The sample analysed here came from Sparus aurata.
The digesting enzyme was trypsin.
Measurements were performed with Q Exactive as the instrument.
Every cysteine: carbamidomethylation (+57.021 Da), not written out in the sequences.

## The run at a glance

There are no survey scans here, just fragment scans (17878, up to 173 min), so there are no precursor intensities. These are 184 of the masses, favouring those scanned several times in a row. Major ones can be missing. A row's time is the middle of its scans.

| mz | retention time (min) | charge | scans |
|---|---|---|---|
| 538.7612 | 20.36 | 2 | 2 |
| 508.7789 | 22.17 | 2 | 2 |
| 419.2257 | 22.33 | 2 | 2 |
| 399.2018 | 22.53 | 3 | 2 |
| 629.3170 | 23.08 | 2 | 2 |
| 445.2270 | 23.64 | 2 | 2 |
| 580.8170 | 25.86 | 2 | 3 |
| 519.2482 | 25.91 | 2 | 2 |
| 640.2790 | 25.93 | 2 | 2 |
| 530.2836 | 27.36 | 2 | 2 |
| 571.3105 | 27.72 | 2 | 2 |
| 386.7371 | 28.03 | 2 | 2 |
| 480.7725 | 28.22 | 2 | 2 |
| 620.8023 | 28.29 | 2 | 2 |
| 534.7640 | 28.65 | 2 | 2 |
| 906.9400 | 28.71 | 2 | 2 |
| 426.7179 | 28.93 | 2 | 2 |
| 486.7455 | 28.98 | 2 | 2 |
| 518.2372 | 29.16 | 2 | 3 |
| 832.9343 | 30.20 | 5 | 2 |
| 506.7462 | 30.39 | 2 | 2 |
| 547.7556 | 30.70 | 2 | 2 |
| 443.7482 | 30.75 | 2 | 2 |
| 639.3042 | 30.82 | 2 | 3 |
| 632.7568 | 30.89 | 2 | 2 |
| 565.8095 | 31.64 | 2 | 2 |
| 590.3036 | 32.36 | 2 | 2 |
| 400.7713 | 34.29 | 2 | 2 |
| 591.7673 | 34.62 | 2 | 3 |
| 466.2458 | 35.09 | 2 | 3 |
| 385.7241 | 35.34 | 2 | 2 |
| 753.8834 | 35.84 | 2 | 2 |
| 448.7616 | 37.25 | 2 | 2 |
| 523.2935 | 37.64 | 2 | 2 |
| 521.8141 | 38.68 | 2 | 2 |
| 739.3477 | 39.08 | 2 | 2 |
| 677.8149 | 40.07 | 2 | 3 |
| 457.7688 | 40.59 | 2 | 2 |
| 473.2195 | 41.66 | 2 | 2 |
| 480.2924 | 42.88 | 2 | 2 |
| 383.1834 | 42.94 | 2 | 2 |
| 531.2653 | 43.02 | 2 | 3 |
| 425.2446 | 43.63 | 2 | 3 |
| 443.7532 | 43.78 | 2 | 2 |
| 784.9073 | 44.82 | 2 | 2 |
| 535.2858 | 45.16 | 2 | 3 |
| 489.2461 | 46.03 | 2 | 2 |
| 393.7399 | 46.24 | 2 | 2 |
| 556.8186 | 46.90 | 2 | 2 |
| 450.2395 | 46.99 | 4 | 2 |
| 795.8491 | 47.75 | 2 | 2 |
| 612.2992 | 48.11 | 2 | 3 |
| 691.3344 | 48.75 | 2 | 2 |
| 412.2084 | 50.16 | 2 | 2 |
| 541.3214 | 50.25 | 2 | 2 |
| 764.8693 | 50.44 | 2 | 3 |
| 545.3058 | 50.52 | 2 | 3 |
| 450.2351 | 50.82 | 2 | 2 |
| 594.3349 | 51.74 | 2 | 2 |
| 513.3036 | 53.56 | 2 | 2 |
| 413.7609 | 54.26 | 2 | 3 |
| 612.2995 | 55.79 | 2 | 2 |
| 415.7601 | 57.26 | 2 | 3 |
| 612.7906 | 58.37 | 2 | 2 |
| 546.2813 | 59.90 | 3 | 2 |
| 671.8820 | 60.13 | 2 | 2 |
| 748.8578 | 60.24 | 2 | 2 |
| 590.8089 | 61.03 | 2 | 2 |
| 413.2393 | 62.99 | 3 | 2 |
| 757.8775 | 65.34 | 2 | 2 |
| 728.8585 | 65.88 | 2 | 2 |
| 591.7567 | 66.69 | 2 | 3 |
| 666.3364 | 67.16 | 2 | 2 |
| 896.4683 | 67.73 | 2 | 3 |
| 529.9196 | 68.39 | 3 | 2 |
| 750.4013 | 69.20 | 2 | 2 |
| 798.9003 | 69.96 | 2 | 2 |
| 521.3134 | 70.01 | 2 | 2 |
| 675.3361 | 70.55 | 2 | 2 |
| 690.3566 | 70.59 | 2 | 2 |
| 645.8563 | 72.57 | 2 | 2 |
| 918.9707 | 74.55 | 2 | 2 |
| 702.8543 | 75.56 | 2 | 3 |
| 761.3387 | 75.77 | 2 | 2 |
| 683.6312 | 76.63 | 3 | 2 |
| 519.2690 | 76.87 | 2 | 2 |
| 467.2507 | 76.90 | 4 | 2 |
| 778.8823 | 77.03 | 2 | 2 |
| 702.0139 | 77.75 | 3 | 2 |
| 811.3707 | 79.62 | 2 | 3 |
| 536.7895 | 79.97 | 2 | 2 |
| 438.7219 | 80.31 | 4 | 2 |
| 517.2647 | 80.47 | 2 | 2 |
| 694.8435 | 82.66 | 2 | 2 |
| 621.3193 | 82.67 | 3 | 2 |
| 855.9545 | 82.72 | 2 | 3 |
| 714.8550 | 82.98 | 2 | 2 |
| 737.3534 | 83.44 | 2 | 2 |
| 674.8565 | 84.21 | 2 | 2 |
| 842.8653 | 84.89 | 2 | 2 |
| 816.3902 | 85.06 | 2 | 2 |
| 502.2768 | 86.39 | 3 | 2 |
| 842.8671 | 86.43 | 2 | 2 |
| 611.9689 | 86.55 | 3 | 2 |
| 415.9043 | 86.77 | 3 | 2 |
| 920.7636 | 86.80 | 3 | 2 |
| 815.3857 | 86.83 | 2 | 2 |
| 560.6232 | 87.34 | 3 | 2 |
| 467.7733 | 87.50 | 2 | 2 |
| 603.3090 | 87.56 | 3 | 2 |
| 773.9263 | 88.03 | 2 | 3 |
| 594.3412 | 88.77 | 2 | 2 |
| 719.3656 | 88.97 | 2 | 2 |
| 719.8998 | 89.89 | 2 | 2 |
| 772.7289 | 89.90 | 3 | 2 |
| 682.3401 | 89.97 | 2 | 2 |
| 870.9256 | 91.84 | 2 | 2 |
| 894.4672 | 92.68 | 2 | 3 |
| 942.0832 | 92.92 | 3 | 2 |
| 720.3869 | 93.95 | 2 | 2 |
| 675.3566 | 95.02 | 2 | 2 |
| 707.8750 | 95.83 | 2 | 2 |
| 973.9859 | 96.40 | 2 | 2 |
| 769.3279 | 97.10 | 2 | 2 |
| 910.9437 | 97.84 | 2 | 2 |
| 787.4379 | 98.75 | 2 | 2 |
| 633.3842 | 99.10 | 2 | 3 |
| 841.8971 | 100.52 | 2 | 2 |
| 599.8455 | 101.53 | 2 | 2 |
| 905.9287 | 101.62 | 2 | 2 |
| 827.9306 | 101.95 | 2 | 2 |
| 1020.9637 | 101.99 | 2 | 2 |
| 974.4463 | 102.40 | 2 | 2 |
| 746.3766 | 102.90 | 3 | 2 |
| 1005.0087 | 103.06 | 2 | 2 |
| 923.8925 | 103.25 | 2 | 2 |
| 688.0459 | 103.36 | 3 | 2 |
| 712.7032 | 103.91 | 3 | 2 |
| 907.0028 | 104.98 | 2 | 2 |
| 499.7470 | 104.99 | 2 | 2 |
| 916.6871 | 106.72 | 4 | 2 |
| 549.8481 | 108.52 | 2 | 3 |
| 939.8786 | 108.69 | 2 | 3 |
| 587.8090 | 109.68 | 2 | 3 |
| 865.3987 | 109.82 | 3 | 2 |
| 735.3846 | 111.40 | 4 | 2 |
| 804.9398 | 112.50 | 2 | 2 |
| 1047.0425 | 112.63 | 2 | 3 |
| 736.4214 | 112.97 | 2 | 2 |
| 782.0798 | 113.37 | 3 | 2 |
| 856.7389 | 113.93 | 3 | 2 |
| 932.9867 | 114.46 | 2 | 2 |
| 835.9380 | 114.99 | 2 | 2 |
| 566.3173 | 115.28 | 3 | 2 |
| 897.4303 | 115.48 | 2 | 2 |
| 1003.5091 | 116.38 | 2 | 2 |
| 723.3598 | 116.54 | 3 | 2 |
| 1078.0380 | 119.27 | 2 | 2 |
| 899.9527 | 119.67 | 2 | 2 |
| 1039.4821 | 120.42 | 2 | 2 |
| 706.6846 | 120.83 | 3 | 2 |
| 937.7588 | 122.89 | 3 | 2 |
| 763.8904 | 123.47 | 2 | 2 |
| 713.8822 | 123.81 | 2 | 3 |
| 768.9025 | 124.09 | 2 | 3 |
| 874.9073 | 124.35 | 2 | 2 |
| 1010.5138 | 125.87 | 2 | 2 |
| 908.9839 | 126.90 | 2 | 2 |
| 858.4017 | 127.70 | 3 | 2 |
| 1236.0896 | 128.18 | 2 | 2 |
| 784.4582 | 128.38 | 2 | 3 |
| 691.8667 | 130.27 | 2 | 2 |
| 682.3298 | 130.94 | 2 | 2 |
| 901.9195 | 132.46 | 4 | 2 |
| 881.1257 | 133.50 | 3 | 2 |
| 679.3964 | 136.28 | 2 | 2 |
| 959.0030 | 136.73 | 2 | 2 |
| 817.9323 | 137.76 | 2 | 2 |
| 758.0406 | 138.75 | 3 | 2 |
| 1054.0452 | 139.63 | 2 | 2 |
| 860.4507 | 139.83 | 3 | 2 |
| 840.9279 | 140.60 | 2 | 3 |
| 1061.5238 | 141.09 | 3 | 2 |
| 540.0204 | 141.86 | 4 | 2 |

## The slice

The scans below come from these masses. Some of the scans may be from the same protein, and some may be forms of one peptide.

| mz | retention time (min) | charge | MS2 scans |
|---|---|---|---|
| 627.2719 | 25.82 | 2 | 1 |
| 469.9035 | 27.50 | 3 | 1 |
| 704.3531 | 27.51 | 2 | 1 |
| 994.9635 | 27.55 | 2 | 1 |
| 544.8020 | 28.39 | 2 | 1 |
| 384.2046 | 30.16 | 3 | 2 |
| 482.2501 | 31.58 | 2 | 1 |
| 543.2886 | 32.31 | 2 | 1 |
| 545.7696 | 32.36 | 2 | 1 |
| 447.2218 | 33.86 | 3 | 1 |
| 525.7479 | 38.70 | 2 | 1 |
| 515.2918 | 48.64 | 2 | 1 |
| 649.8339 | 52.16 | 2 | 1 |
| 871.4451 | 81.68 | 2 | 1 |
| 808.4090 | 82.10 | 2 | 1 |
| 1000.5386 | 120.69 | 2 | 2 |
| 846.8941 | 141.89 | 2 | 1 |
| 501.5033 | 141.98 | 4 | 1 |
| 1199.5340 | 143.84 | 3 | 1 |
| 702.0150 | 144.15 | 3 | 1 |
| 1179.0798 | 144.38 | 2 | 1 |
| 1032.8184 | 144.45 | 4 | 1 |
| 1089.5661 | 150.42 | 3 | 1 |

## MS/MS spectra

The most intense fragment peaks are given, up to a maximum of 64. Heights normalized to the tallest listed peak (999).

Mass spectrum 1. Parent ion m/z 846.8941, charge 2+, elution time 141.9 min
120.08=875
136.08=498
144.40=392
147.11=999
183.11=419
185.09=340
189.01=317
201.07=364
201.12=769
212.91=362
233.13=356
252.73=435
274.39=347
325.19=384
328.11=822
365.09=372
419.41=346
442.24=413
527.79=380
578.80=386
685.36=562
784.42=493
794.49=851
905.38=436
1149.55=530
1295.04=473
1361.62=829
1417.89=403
Peptide: LSMPDDSYVLDYFK
Posterior probability: 0.90
Matched peaks: 147.11 [y1] | 685.36 [y5] | 784.42 [y6] | 1149.55 [y9] | 1361.62 [y11] | 201.12 [b2] | 183.11 [b2-H2O] | 328.11 [int(PDD)] | 120.08 [imm. F] | 136.08 [imm. Y]

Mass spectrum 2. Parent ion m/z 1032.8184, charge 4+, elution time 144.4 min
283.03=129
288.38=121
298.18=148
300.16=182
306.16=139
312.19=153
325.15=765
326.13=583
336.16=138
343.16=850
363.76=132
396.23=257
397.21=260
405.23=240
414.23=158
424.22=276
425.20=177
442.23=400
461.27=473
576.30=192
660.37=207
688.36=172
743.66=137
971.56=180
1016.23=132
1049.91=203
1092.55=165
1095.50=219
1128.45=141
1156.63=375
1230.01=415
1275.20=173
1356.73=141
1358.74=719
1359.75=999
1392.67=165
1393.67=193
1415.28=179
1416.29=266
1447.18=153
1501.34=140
Peptide: QVDVPTLTGAFGILPAHVPTLQVLRPGVVTVFNDDGSAVK
Posterior probability: 0.60
Other candidates: something else [0.40]
Matched peaks: 461.27 [y5] | 576.30 [y6] | 1156.63 [y22 2+] | 1358.74 [y26 2+] | 1415.28 [y27 2+] | 343.16 [b3] | 442.23 [b4] | 325.15 [b3-H2O] | 326.13 [b3-NH3] | 424.22 [b4-H2O] | 425.20 [b4-NH3] | 414.23 [a4] | 298.18 [int(VPT)] | 306.16 [int(PAH)] | 312.19 [int(PTL)] | 405.23 [int(PAHV)]

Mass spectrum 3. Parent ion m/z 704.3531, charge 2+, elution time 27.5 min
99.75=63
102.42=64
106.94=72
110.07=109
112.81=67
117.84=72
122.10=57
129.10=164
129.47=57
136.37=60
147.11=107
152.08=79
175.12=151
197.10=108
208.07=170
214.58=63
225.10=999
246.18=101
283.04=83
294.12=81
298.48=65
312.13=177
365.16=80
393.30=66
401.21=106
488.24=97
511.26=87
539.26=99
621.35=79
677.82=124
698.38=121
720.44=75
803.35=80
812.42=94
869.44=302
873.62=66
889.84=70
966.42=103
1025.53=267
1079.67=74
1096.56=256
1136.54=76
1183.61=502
Peptide: SHSAGVGNPLSPER
Posterior probability: 0.99
Matched peaks: 175.12 [y1] | 401.21 [y3] | 488.24 [y4] | 698.38 [y6] | 812.42 [y7] | 869.44 [y8] | 1025.53 [y10] | 1096.56 [y11] | 1183.61 [y12] | 225.10 [b2] | 312.13 [b3] | 539.26 [b6] | 294.12 [b3-H2O] | 365.16 [b4-H2O] | 197.10 [a2] | 511.26 [a6] | 110.07 [imm. H]

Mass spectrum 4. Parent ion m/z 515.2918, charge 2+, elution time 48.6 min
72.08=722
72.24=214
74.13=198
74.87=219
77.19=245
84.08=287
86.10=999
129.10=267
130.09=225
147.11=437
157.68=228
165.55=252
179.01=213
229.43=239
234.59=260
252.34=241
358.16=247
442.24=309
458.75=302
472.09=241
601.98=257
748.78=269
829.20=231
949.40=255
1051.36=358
Peptide: no confident match

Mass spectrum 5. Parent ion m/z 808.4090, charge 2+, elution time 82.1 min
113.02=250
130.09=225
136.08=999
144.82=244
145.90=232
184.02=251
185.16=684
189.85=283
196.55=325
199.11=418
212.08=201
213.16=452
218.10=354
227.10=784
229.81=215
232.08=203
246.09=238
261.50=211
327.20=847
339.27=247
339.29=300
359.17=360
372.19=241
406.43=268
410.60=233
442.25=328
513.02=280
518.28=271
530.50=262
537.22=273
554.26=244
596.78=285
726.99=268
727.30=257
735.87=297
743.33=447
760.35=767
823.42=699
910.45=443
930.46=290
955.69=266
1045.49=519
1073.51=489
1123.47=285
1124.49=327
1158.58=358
Peptide: LVNMLDAVQENQNK
Posterior probability: 0.90
Matched peaks: 760.35 [y6] | 930.46 [y8] | 1045.49 [y9] | 1158.58 [y10] | 213.16 [b2] | 327.20 [b3] | 130.09 [y1-NH3] | 372.19 [y3-NH3] | 743.33 [y6-NH3] | 185.16 [a2] | 359.17 [int(NML)]

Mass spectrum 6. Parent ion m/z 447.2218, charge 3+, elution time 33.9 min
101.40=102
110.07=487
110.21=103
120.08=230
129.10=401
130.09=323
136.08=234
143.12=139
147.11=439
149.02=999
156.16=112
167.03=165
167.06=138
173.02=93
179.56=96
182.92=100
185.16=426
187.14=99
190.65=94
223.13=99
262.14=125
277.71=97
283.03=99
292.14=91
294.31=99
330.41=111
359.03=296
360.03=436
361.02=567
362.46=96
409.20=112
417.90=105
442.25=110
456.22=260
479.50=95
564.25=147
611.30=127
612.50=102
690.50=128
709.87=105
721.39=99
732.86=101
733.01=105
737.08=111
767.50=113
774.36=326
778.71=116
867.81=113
Peptide: IVSEHYTTFDK
Posterior probability: 0.99
Matched peaks: 147.11 [y1] | 262.14 [y2] | 409.20 [y3] | 611.30 [y5] | 774.36 [y6] | 456.22 [y7 2+] | 564.25 [y9 2+] | 129.10 [y1-H2O] | 130.09 [y1-NH3] | 185.16 [a2] | 110.07 [imm. H] | 120.08 [imm. F] | 136.08 [imm. Y]

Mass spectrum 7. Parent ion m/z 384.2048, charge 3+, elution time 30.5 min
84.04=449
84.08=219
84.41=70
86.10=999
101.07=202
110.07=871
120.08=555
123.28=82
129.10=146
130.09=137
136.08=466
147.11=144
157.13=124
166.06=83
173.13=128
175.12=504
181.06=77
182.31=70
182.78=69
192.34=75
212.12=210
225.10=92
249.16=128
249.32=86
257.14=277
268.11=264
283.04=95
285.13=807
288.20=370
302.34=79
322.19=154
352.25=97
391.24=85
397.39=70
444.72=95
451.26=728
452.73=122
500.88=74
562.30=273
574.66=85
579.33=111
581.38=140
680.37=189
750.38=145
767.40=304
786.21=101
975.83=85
Peptide: VFHSTQYIR
Posterior probability: 0.99
Matched peaks: 175.12 [y1] | 288.20 [y2] | 451.26 [y3] | 579.33 [y4] | 680.37 [y5] | 767.40 [y6] | 452.73 [y7 2+] | 562.30 [y4-NH3] | 750.38 [y6-NH3] | 225.10 [int(HS)] | 257.14 [int(FH-CO)] | 285.13 [int(FH)] | 84.04 [imm. Q-NH3] | 86.10 [imm. L/I] | 101.07 [imm. Q] | 110.07 [imm. H] | 120.08 [imm. F] | 136.08 [imm. Y]

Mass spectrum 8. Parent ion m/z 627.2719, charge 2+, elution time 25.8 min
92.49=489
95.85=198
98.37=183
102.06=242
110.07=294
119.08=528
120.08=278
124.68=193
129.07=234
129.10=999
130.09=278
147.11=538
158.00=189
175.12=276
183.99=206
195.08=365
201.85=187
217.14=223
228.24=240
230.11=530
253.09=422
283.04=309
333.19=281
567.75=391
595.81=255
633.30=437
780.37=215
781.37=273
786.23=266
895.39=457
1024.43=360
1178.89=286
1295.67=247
Peptide: TQEDFNADTGR
Posterior probability: 0.99
Matched peaks: 175.12 [y1] | 333.19 [y3] | 633.30 [y6] | 780.37 [y7] | 895.39 [y8] | 1024.43 [y9] | 230.11 [b2] | 567.75 [y10-H2O 2+] | 102.06 [imm. E] | 120.08 [imm. F]

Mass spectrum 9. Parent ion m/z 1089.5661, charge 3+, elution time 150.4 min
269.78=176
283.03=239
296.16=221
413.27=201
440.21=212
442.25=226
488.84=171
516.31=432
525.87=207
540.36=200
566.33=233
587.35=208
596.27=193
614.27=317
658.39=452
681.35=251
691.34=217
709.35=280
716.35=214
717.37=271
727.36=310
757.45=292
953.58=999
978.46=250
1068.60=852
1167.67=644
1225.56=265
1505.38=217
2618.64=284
Peptide: STDGGLTLPIDNLYFDYTLVDPVVAAGALQK
Posterior probability: 0.60
Other candidates: something else [0.40]
Matched peaks: 516.31 [y5] | 587.35 [y6] | 658.39 [y7] | 757.45 [y8] | 953.58 [y10] | 1068.60 [y11] | 1167.67 [y12] | 614.27 [b7-H2O] | 727.36 [b8-H2O] | 440.21 [int(PIDN)]

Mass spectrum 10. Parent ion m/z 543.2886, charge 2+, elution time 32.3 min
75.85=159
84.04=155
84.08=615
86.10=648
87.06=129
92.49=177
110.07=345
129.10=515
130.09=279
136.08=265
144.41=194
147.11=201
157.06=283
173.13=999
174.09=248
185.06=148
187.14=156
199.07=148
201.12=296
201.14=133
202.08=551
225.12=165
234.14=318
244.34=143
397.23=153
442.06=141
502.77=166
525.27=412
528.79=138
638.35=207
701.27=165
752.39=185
Peptide: unknown

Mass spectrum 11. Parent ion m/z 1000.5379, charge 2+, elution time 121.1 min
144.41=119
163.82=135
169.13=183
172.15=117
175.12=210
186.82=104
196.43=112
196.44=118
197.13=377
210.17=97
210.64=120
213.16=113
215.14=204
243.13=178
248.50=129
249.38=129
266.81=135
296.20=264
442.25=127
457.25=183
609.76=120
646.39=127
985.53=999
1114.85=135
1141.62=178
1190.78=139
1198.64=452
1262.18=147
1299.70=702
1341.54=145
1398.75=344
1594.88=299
Peptide: ELYPVVTGGVPETQELLR
Posterior probability: 0.90
Matched peaks: 175.12 [y1] | 985.53 [y8] | 1141.62 [y10] | 1198.64 [y11] | 1299.70 [y12] | 1398.75 [y13] | 1594.88 [y15] | 243.13 [b2] | 215.14 [a2] | 169.13 [int(PV-CO)] | 197.13 [int(PV)] | 296.20 [int(PVV)]

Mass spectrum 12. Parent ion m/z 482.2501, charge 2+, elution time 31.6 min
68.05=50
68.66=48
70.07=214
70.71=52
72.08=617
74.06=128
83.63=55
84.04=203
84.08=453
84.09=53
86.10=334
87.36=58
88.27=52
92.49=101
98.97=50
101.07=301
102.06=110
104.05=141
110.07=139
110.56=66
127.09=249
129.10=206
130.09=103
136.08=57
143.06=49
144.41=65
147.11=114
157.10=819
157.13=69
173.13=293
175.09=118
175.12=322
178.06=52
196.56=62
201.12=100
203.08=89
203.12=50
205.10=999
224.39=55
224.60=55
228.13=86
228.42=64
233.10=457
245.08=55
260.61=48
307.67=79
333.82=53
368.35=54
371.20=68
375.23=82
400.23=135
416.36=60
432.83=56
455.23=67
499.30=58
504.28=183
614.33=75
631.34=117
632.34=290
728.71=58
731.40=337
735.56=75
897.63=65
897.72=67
Peptide: TMVQESLR
Posterior probability: 0.99
Matched peaks: 175.12 [y1] | 375.23 [y3] | 504.28 [y4] | 632.34 [y5] | 731.40 [y6] | 233.10 [b2] | 614.33 [y5-H2O] | 307.67 [y5-H2O 2+] | 74.06 [a1] | 205.10 [a2] | 173.13 [int(SL-CO)] | 201.12 [int(SL)] | 228.13 [int(VQ)] | 72.08 [imm. V] | 84.04 [imm. E-H2O] | 86.10 [imm. L/I] | 101.07 [imm. Q] | 102.06 [imm. E] | 104.05 [imm. M]

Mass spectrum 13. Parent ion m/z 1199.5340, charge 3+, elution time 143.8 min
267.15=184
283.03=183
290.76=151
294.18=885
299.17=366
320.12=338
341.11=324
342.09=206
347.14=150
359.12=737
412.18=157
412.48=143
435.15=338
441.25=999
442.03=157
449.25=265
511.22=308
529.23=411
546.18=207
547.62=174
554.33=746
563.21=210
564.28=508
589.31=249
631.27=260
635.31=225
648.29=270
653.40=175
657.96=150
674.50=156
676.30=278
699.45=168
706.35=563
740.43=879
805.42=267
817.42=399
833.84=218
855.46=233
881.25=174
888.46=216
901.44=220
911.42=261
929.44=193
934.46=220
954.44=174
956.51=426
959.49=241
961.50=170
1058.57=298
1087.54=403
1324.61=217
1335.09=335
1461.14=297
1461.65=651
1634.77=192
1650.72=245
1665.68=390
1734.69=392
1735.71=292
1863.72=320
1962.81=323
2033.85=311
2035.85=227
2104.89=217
Peptide: no confident match

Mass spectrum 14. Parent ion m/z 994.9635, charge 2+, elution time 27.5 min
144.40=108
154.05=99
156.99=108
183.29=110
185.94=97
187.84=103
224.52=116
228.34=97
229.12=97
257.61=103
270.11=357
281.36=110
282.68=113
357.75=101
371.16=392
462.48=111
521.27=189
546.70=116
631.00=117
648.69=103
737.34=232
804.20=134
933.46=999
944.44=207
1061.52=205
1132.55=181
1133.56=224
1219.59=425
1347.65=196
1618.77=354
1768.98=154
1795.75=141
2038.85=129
Peptide: TPGDPSSQSAQPVSETTGSR
Posterior probability: 0.90
Matched peaks: 521.27 [y5] | 737.34 [y7] | 933.46 [y9] | 1061.52 [y10] | 1132.55 [y11] | 1219.59 [y12] | 1347.65 [y13] | 1618.77 [y16] | 944.44 [y19 2+] | 371.16 [b4] | 270.11 [int(PGD)] | 1133.56 [y11 13C]

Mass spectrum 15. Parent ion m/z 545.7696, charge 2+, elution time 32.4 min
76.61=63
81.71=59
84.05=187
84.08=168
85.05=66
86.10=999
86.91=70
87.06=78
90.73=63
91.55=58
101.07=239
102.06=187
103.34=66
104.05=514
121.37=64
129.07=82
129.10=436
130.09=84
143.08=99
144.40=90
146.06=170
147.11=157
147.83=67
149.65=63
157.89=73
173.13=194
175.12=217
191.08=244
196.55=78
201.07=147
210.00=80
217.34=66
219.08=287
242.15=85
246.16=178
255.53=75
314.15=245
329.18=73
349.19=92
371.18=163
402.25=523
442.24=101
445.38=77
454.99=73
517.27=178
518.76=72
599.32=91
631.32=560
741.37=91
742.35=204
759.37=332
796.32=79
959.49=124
Peptide: MSLQNDGVAR
Posterior probability: 0.99
Matched peaks: 175.12 [y1] | 246.16 [y2] | 402.25 [y4] | 517.27 [y5] | 631.32 [y6] | 759.37 [y7] | 959.49 [y9] | 219.08 [b2] | 741.37 [y7-H2O] | 742.35 [y7-NH3] | 371.18 [y7-H2O 2+] | 201.07 [b2-H2O] | 314.15 [b3-H2O] | 191.08 [a2] | 242.15 [int(LQ)] | 329.18 [int(SLQ)] | 84.05 [imm. Q-NH3] | 86.10 [imm. L/I] | 87.06 [imm. N] | 101.07 [imm. Q] | 104.05 [imm. M]

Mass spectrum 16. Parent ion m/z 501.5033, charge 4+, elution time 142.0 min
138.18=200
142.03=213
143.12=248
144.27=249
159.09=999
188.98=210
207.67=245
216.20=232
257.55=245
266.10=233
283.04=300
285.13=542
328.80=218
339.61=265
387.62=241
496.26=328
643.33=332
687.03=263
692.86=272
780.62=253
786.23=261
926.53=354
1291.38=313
Peptide: FHDFLGSSWGILFSHPR
Posterior probability: 0.90
Matched peaks: 496.26 [y4] | 643.33 [y5] | 926.53 [y8] | 285.13 [b2] | 159.09 [imm. W]

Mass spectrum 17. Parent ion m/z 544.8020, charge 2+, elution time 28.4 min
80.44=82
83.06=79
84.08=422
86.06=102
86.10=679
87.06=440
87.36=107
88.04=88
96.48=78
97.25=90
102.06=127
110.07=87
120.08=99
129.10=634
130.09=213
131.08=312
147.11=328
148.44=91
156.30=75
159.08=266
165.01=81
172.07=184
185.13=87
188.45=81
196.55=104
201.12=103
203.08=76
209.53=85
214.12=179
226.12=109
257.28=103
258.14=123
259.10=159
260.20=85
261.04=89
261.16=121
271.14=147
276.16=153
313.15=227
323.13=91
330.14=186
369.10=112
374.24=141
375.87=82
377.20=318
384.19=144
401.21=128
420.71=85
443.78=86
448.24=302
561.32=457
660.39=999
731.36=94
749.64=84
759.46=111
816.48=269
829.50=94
Peptide: ASNGVVLATEK
Posterior probability: 0.99
Matched peaks: 147.11 [y1] | 276.16 [y2] | 377.20 [y3] | 448.24 [y4] | 561.32 [y5] | 660.39 [y6] | 759.46 [y7] | 816.48 [y8] | 159.08 [b2] | 330.14 [b4] | 129.10 [y1-H2O] | 130.09 [y1-NH3] | 258.14 [y2-H2O] | 131.08 [a2] | 172.07 [int(NG)] | 185.13 [int(LA)] | 259.10 [int(SNG)] | 271.14 [int(NGV)] | 84.08 [imm. K-NH3] | 86.10 [imm. L/I] | 87.06 [imm. N] | 102.06 [imm. E]

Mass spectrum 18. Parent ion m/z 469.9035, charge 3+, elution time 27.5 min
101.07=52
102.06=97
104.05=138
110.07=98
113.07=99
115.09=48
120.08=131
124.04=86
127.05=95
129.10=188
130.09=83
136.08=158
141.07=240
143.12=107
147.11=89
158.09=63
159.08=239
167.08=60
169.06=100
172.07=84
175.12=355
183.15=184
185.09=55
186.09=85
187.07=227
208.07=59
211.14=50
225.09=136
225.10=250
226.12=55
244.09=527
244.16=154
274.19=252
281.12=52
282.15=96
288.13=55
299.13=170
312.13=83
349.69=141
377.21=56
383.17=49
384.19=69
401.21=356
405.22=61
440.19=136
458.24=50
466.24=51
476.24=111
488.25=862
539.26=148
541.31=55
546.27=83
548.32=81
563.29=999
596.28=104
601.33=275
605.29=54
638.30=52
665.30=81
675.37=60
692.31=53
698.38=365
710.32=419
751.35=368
Same neutral mass as scan 3, at another charge and at about the same time. Shared peaks include scan 3's b2, b3, b6, y1, y3, y4 and y6.
Peptide: SHSAGVGNPLSPER
Posterior probability: 0.99
Matched peaks: 175.12 [y1] | 401.21 [y3] | 488.25 [y4] | 601.33 [y5] | 698.38 [y6] | 349.69 [y6 2+] | 225.10 [b2] | 312.13 [b3] | 383.17 [b4] | 440.19 [b5] | 539.26 [b6] | 596.28 [b7] | 710.32 [b8] | 158.09 [y1-NH3] | 384.19 [y3-NH3] | 476.24 [y9-NH3 2+] | 692.31 [b8-H2O] | 102.06 [imm. E] | 110.07 [imm. H]

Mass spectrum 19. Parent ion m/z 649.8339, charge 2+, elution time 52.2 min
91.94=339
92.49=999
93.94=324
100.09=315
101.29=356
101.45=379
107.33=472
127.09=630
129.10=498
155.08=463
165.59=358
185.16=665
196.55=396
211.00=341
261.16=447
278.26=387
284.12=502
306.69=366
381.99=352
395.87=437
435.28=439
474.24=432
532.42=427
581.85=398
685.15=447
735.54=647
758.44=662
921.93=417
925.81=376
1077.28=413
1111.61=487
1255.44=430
Peptide: GPEADAPLSLSNK
Posterior probability: 0.70
Other candidates: something else [0.30]
Matched peaks: 261.16 [y2] | 758.44 [y7] | 155.08 [b2] | 284.12 [b3] | 129.10 [y1-H2O] | 127.09 [a2]

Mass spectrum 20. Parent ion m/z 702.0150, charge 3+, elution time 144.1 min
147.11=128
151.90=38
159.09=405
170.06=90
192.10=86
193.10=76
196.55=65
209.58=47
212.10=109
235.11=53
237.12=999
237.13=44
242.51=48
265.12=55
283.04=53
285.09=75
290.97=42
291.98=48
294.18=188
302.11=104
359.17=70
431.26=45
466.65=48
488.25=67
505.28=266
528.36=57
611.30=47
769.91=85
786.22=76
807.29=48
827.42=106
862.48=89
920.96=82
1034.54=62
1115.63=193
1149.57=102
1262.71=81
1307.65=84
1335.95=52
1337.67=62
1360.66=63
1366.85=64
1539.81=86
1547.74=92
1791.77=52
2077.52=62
Peptide: TYWDFEFPRPFLPNFK
Posterior probability: 0.99
Matched peaks: 147.11 [y1] | 294.18 [y2] | 505.28 [y4] | 862.48 [y7] | 1115.63 [y9] | 1262.71 [y10] | 769.91 [y12 2+] | 827.42 [y13 2+] | 265.12 [b2] | 488.25 [y4-NH3] | 237.12 [a2] | 212.10 [int(PN)] | 302.11 [int(WD)] | 359.17 [int(PNF)] | 159.09 [imm. W]

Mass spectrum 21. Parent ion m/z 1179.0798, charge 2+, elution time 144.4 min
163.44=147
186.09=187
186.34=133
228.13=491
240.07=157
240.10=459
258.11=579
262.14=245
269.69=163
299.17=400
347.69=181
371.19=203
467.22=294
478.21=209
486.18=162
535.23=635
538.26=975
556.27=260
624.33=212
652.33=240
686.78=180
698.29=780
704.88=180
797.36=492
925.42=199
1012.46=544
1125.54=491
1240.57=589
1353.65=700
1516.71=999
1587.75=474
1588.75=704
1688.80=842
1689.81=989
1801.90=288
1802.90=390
Peptide: EQINALTAYLDLSQVYGSEDK
Posterior probability: 0.99
Matched peaks: 262.14 [y2] | 478.21 [y4] | 535.23 [y5] | 698.29 [y6] | 797.36 [y7] | 925.42 [y8] | 1012.46 [y9] | 1125.54 [y10] | 1240.57 [y11] | 1353.65 [y12] | 1516.71 [y13] | 1587.75 [y14] | 1688.80 [y15] | 1801.90 [y16] | 258.11 [b2] | 371.19 [b3] | 556.27 [b5] | 240.10 [b2-H2O] | 467.22 [b4-H2O] | 538.26 [b5-H2O] | 652.33 [b6-NH3] | 186.09 [int(NA)] | 228.13 [int(IN)] | 299.17 [int(INA)] | 1588.75 [y14 13C] | 1689.81 [y15 13C] | 1802.90 [y16 13C]

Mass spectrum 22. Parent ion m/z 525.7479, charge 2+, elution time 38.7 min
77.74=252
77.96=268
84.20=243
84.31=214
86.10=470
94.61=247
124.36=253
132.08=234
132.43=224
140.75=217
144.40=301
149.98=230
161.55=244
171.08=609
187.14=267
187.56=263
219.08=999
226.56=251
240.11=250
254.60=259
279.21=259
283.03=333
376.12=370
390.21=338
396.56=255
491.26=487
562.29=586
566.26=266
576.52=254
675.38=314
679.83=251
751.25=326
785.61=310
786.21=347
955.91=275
Peptide: DMELATASGR
Posterior probability: 0.90
Matched peaks: 390.21 [y4] | 491.26 [y5] | 562.29 [y6] | 675.38 [y7] | 376.12 [b3] | 219.08 [a2] | 86.10 [imm. L/I]

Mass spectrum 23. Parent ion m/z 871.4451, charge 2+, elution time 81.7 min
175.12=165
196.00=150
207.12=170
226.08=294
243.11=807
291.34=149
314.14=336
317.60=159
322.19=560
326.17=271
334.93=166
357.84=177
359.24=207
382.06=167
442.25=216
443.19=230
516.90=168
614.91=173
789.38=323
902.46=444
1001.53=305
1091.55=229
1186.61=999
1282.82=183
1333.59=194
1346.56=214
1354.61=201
Peptide: NQAELGQVLNNSDLAR
Posterior probability: 0.99
Matched peaks: 175.12 [y1] | 359.24 [y3] | 789.38 [y7] | 902.46 [y8] | 1001.53 [y9] | 1186.61 [y11] | 243.11 [b2] | 314.14 [b3] | 443.19 [b4] | 226.08 [b2-NH3]

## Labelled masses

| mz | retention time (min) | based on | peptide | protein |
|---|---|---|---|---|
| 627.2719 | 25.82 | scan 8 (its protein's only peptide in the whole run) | TQEDFNADTGR | C1QA (rests on one peptide) |
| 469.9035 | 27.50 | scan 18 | SHSAGVGNPLSPER | HAL |
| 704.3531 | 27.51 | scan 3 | SHSAGVGNPLSPER | HAL |
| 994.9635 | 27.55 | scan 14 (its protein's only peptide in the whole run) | TPGDPSSQSAQPVSETTGSR | SRRT (rests on one peptide) |
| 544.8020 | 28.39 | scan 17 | ASNGVVLATEK | PSMA2 |
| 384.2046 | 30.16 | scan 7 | VFHSTQYIR | PAH |
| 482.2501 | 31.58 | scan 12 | TMVQESLR | UROC1 |
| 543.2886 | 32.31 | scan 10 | unknown | - |
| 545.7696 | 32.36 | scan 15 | MSLQNDGVAR | itih3b.2 |
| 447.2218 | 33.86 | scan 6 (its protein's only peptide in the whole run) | IVSEHYTTFDK | cyp1a1 (rests on one peptide) |
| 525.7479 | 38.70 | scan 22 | DMELATASGR | ALDH18A1 |
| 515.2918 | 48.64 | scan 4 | unknown | - |
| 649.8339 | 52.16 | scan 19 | GPEADAPLSLSNK (uncertain) | man2a1, if the peptide is right |
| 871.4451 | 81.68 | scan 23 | NQAELGQVLNNSDLAR | mpx |
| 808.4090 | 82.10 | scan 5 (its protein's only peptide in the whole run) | LVNMLDAVQENQNK | Caveolae associated protein 2b (A0A671YW72) (rests on one peptide) |
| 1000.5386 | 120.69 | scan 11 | ELYPVVTGGVPETQELLR | aldh3a2b |
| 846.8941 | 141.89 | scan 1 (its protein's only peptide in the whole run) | LSMPDDSYVLDYFK | NPC1 (rests on one peptide) |
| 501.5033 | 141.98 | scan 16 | FHDFLGSSWGILFSHPR | prdx6 |
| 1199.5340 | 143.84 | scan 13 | unknown | - |
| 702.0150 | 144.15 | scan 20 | TYWDFEFPRPFLPNFK | a variant or close relative of UDP-glucuronosyltransferase (A0A671U414) |
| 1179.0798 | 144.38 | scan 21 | EQINALTAYLDLSQVYGSEDK | mpx |
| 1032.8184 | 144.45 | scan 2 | QVDVPTLTGAFGILPAHVPTLQVLRPGVVTVFNDDGSAVK (uncertain) | ATP5D, if the peptide is right |
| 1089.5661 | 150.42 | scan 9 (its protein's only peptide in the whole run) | STDGGLTLPIDNLYFDYTLVDPVVAAGALQK (uncertain) | NEU1, if the peptide is right (rests on one peptide) |

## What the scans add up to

- Scans 21 and 23: 2 peptides of Myeloid-specific peroxidase (mpx, A0A671YI18). These scans cover residues 307-327 and 599-614 of its 906 residues.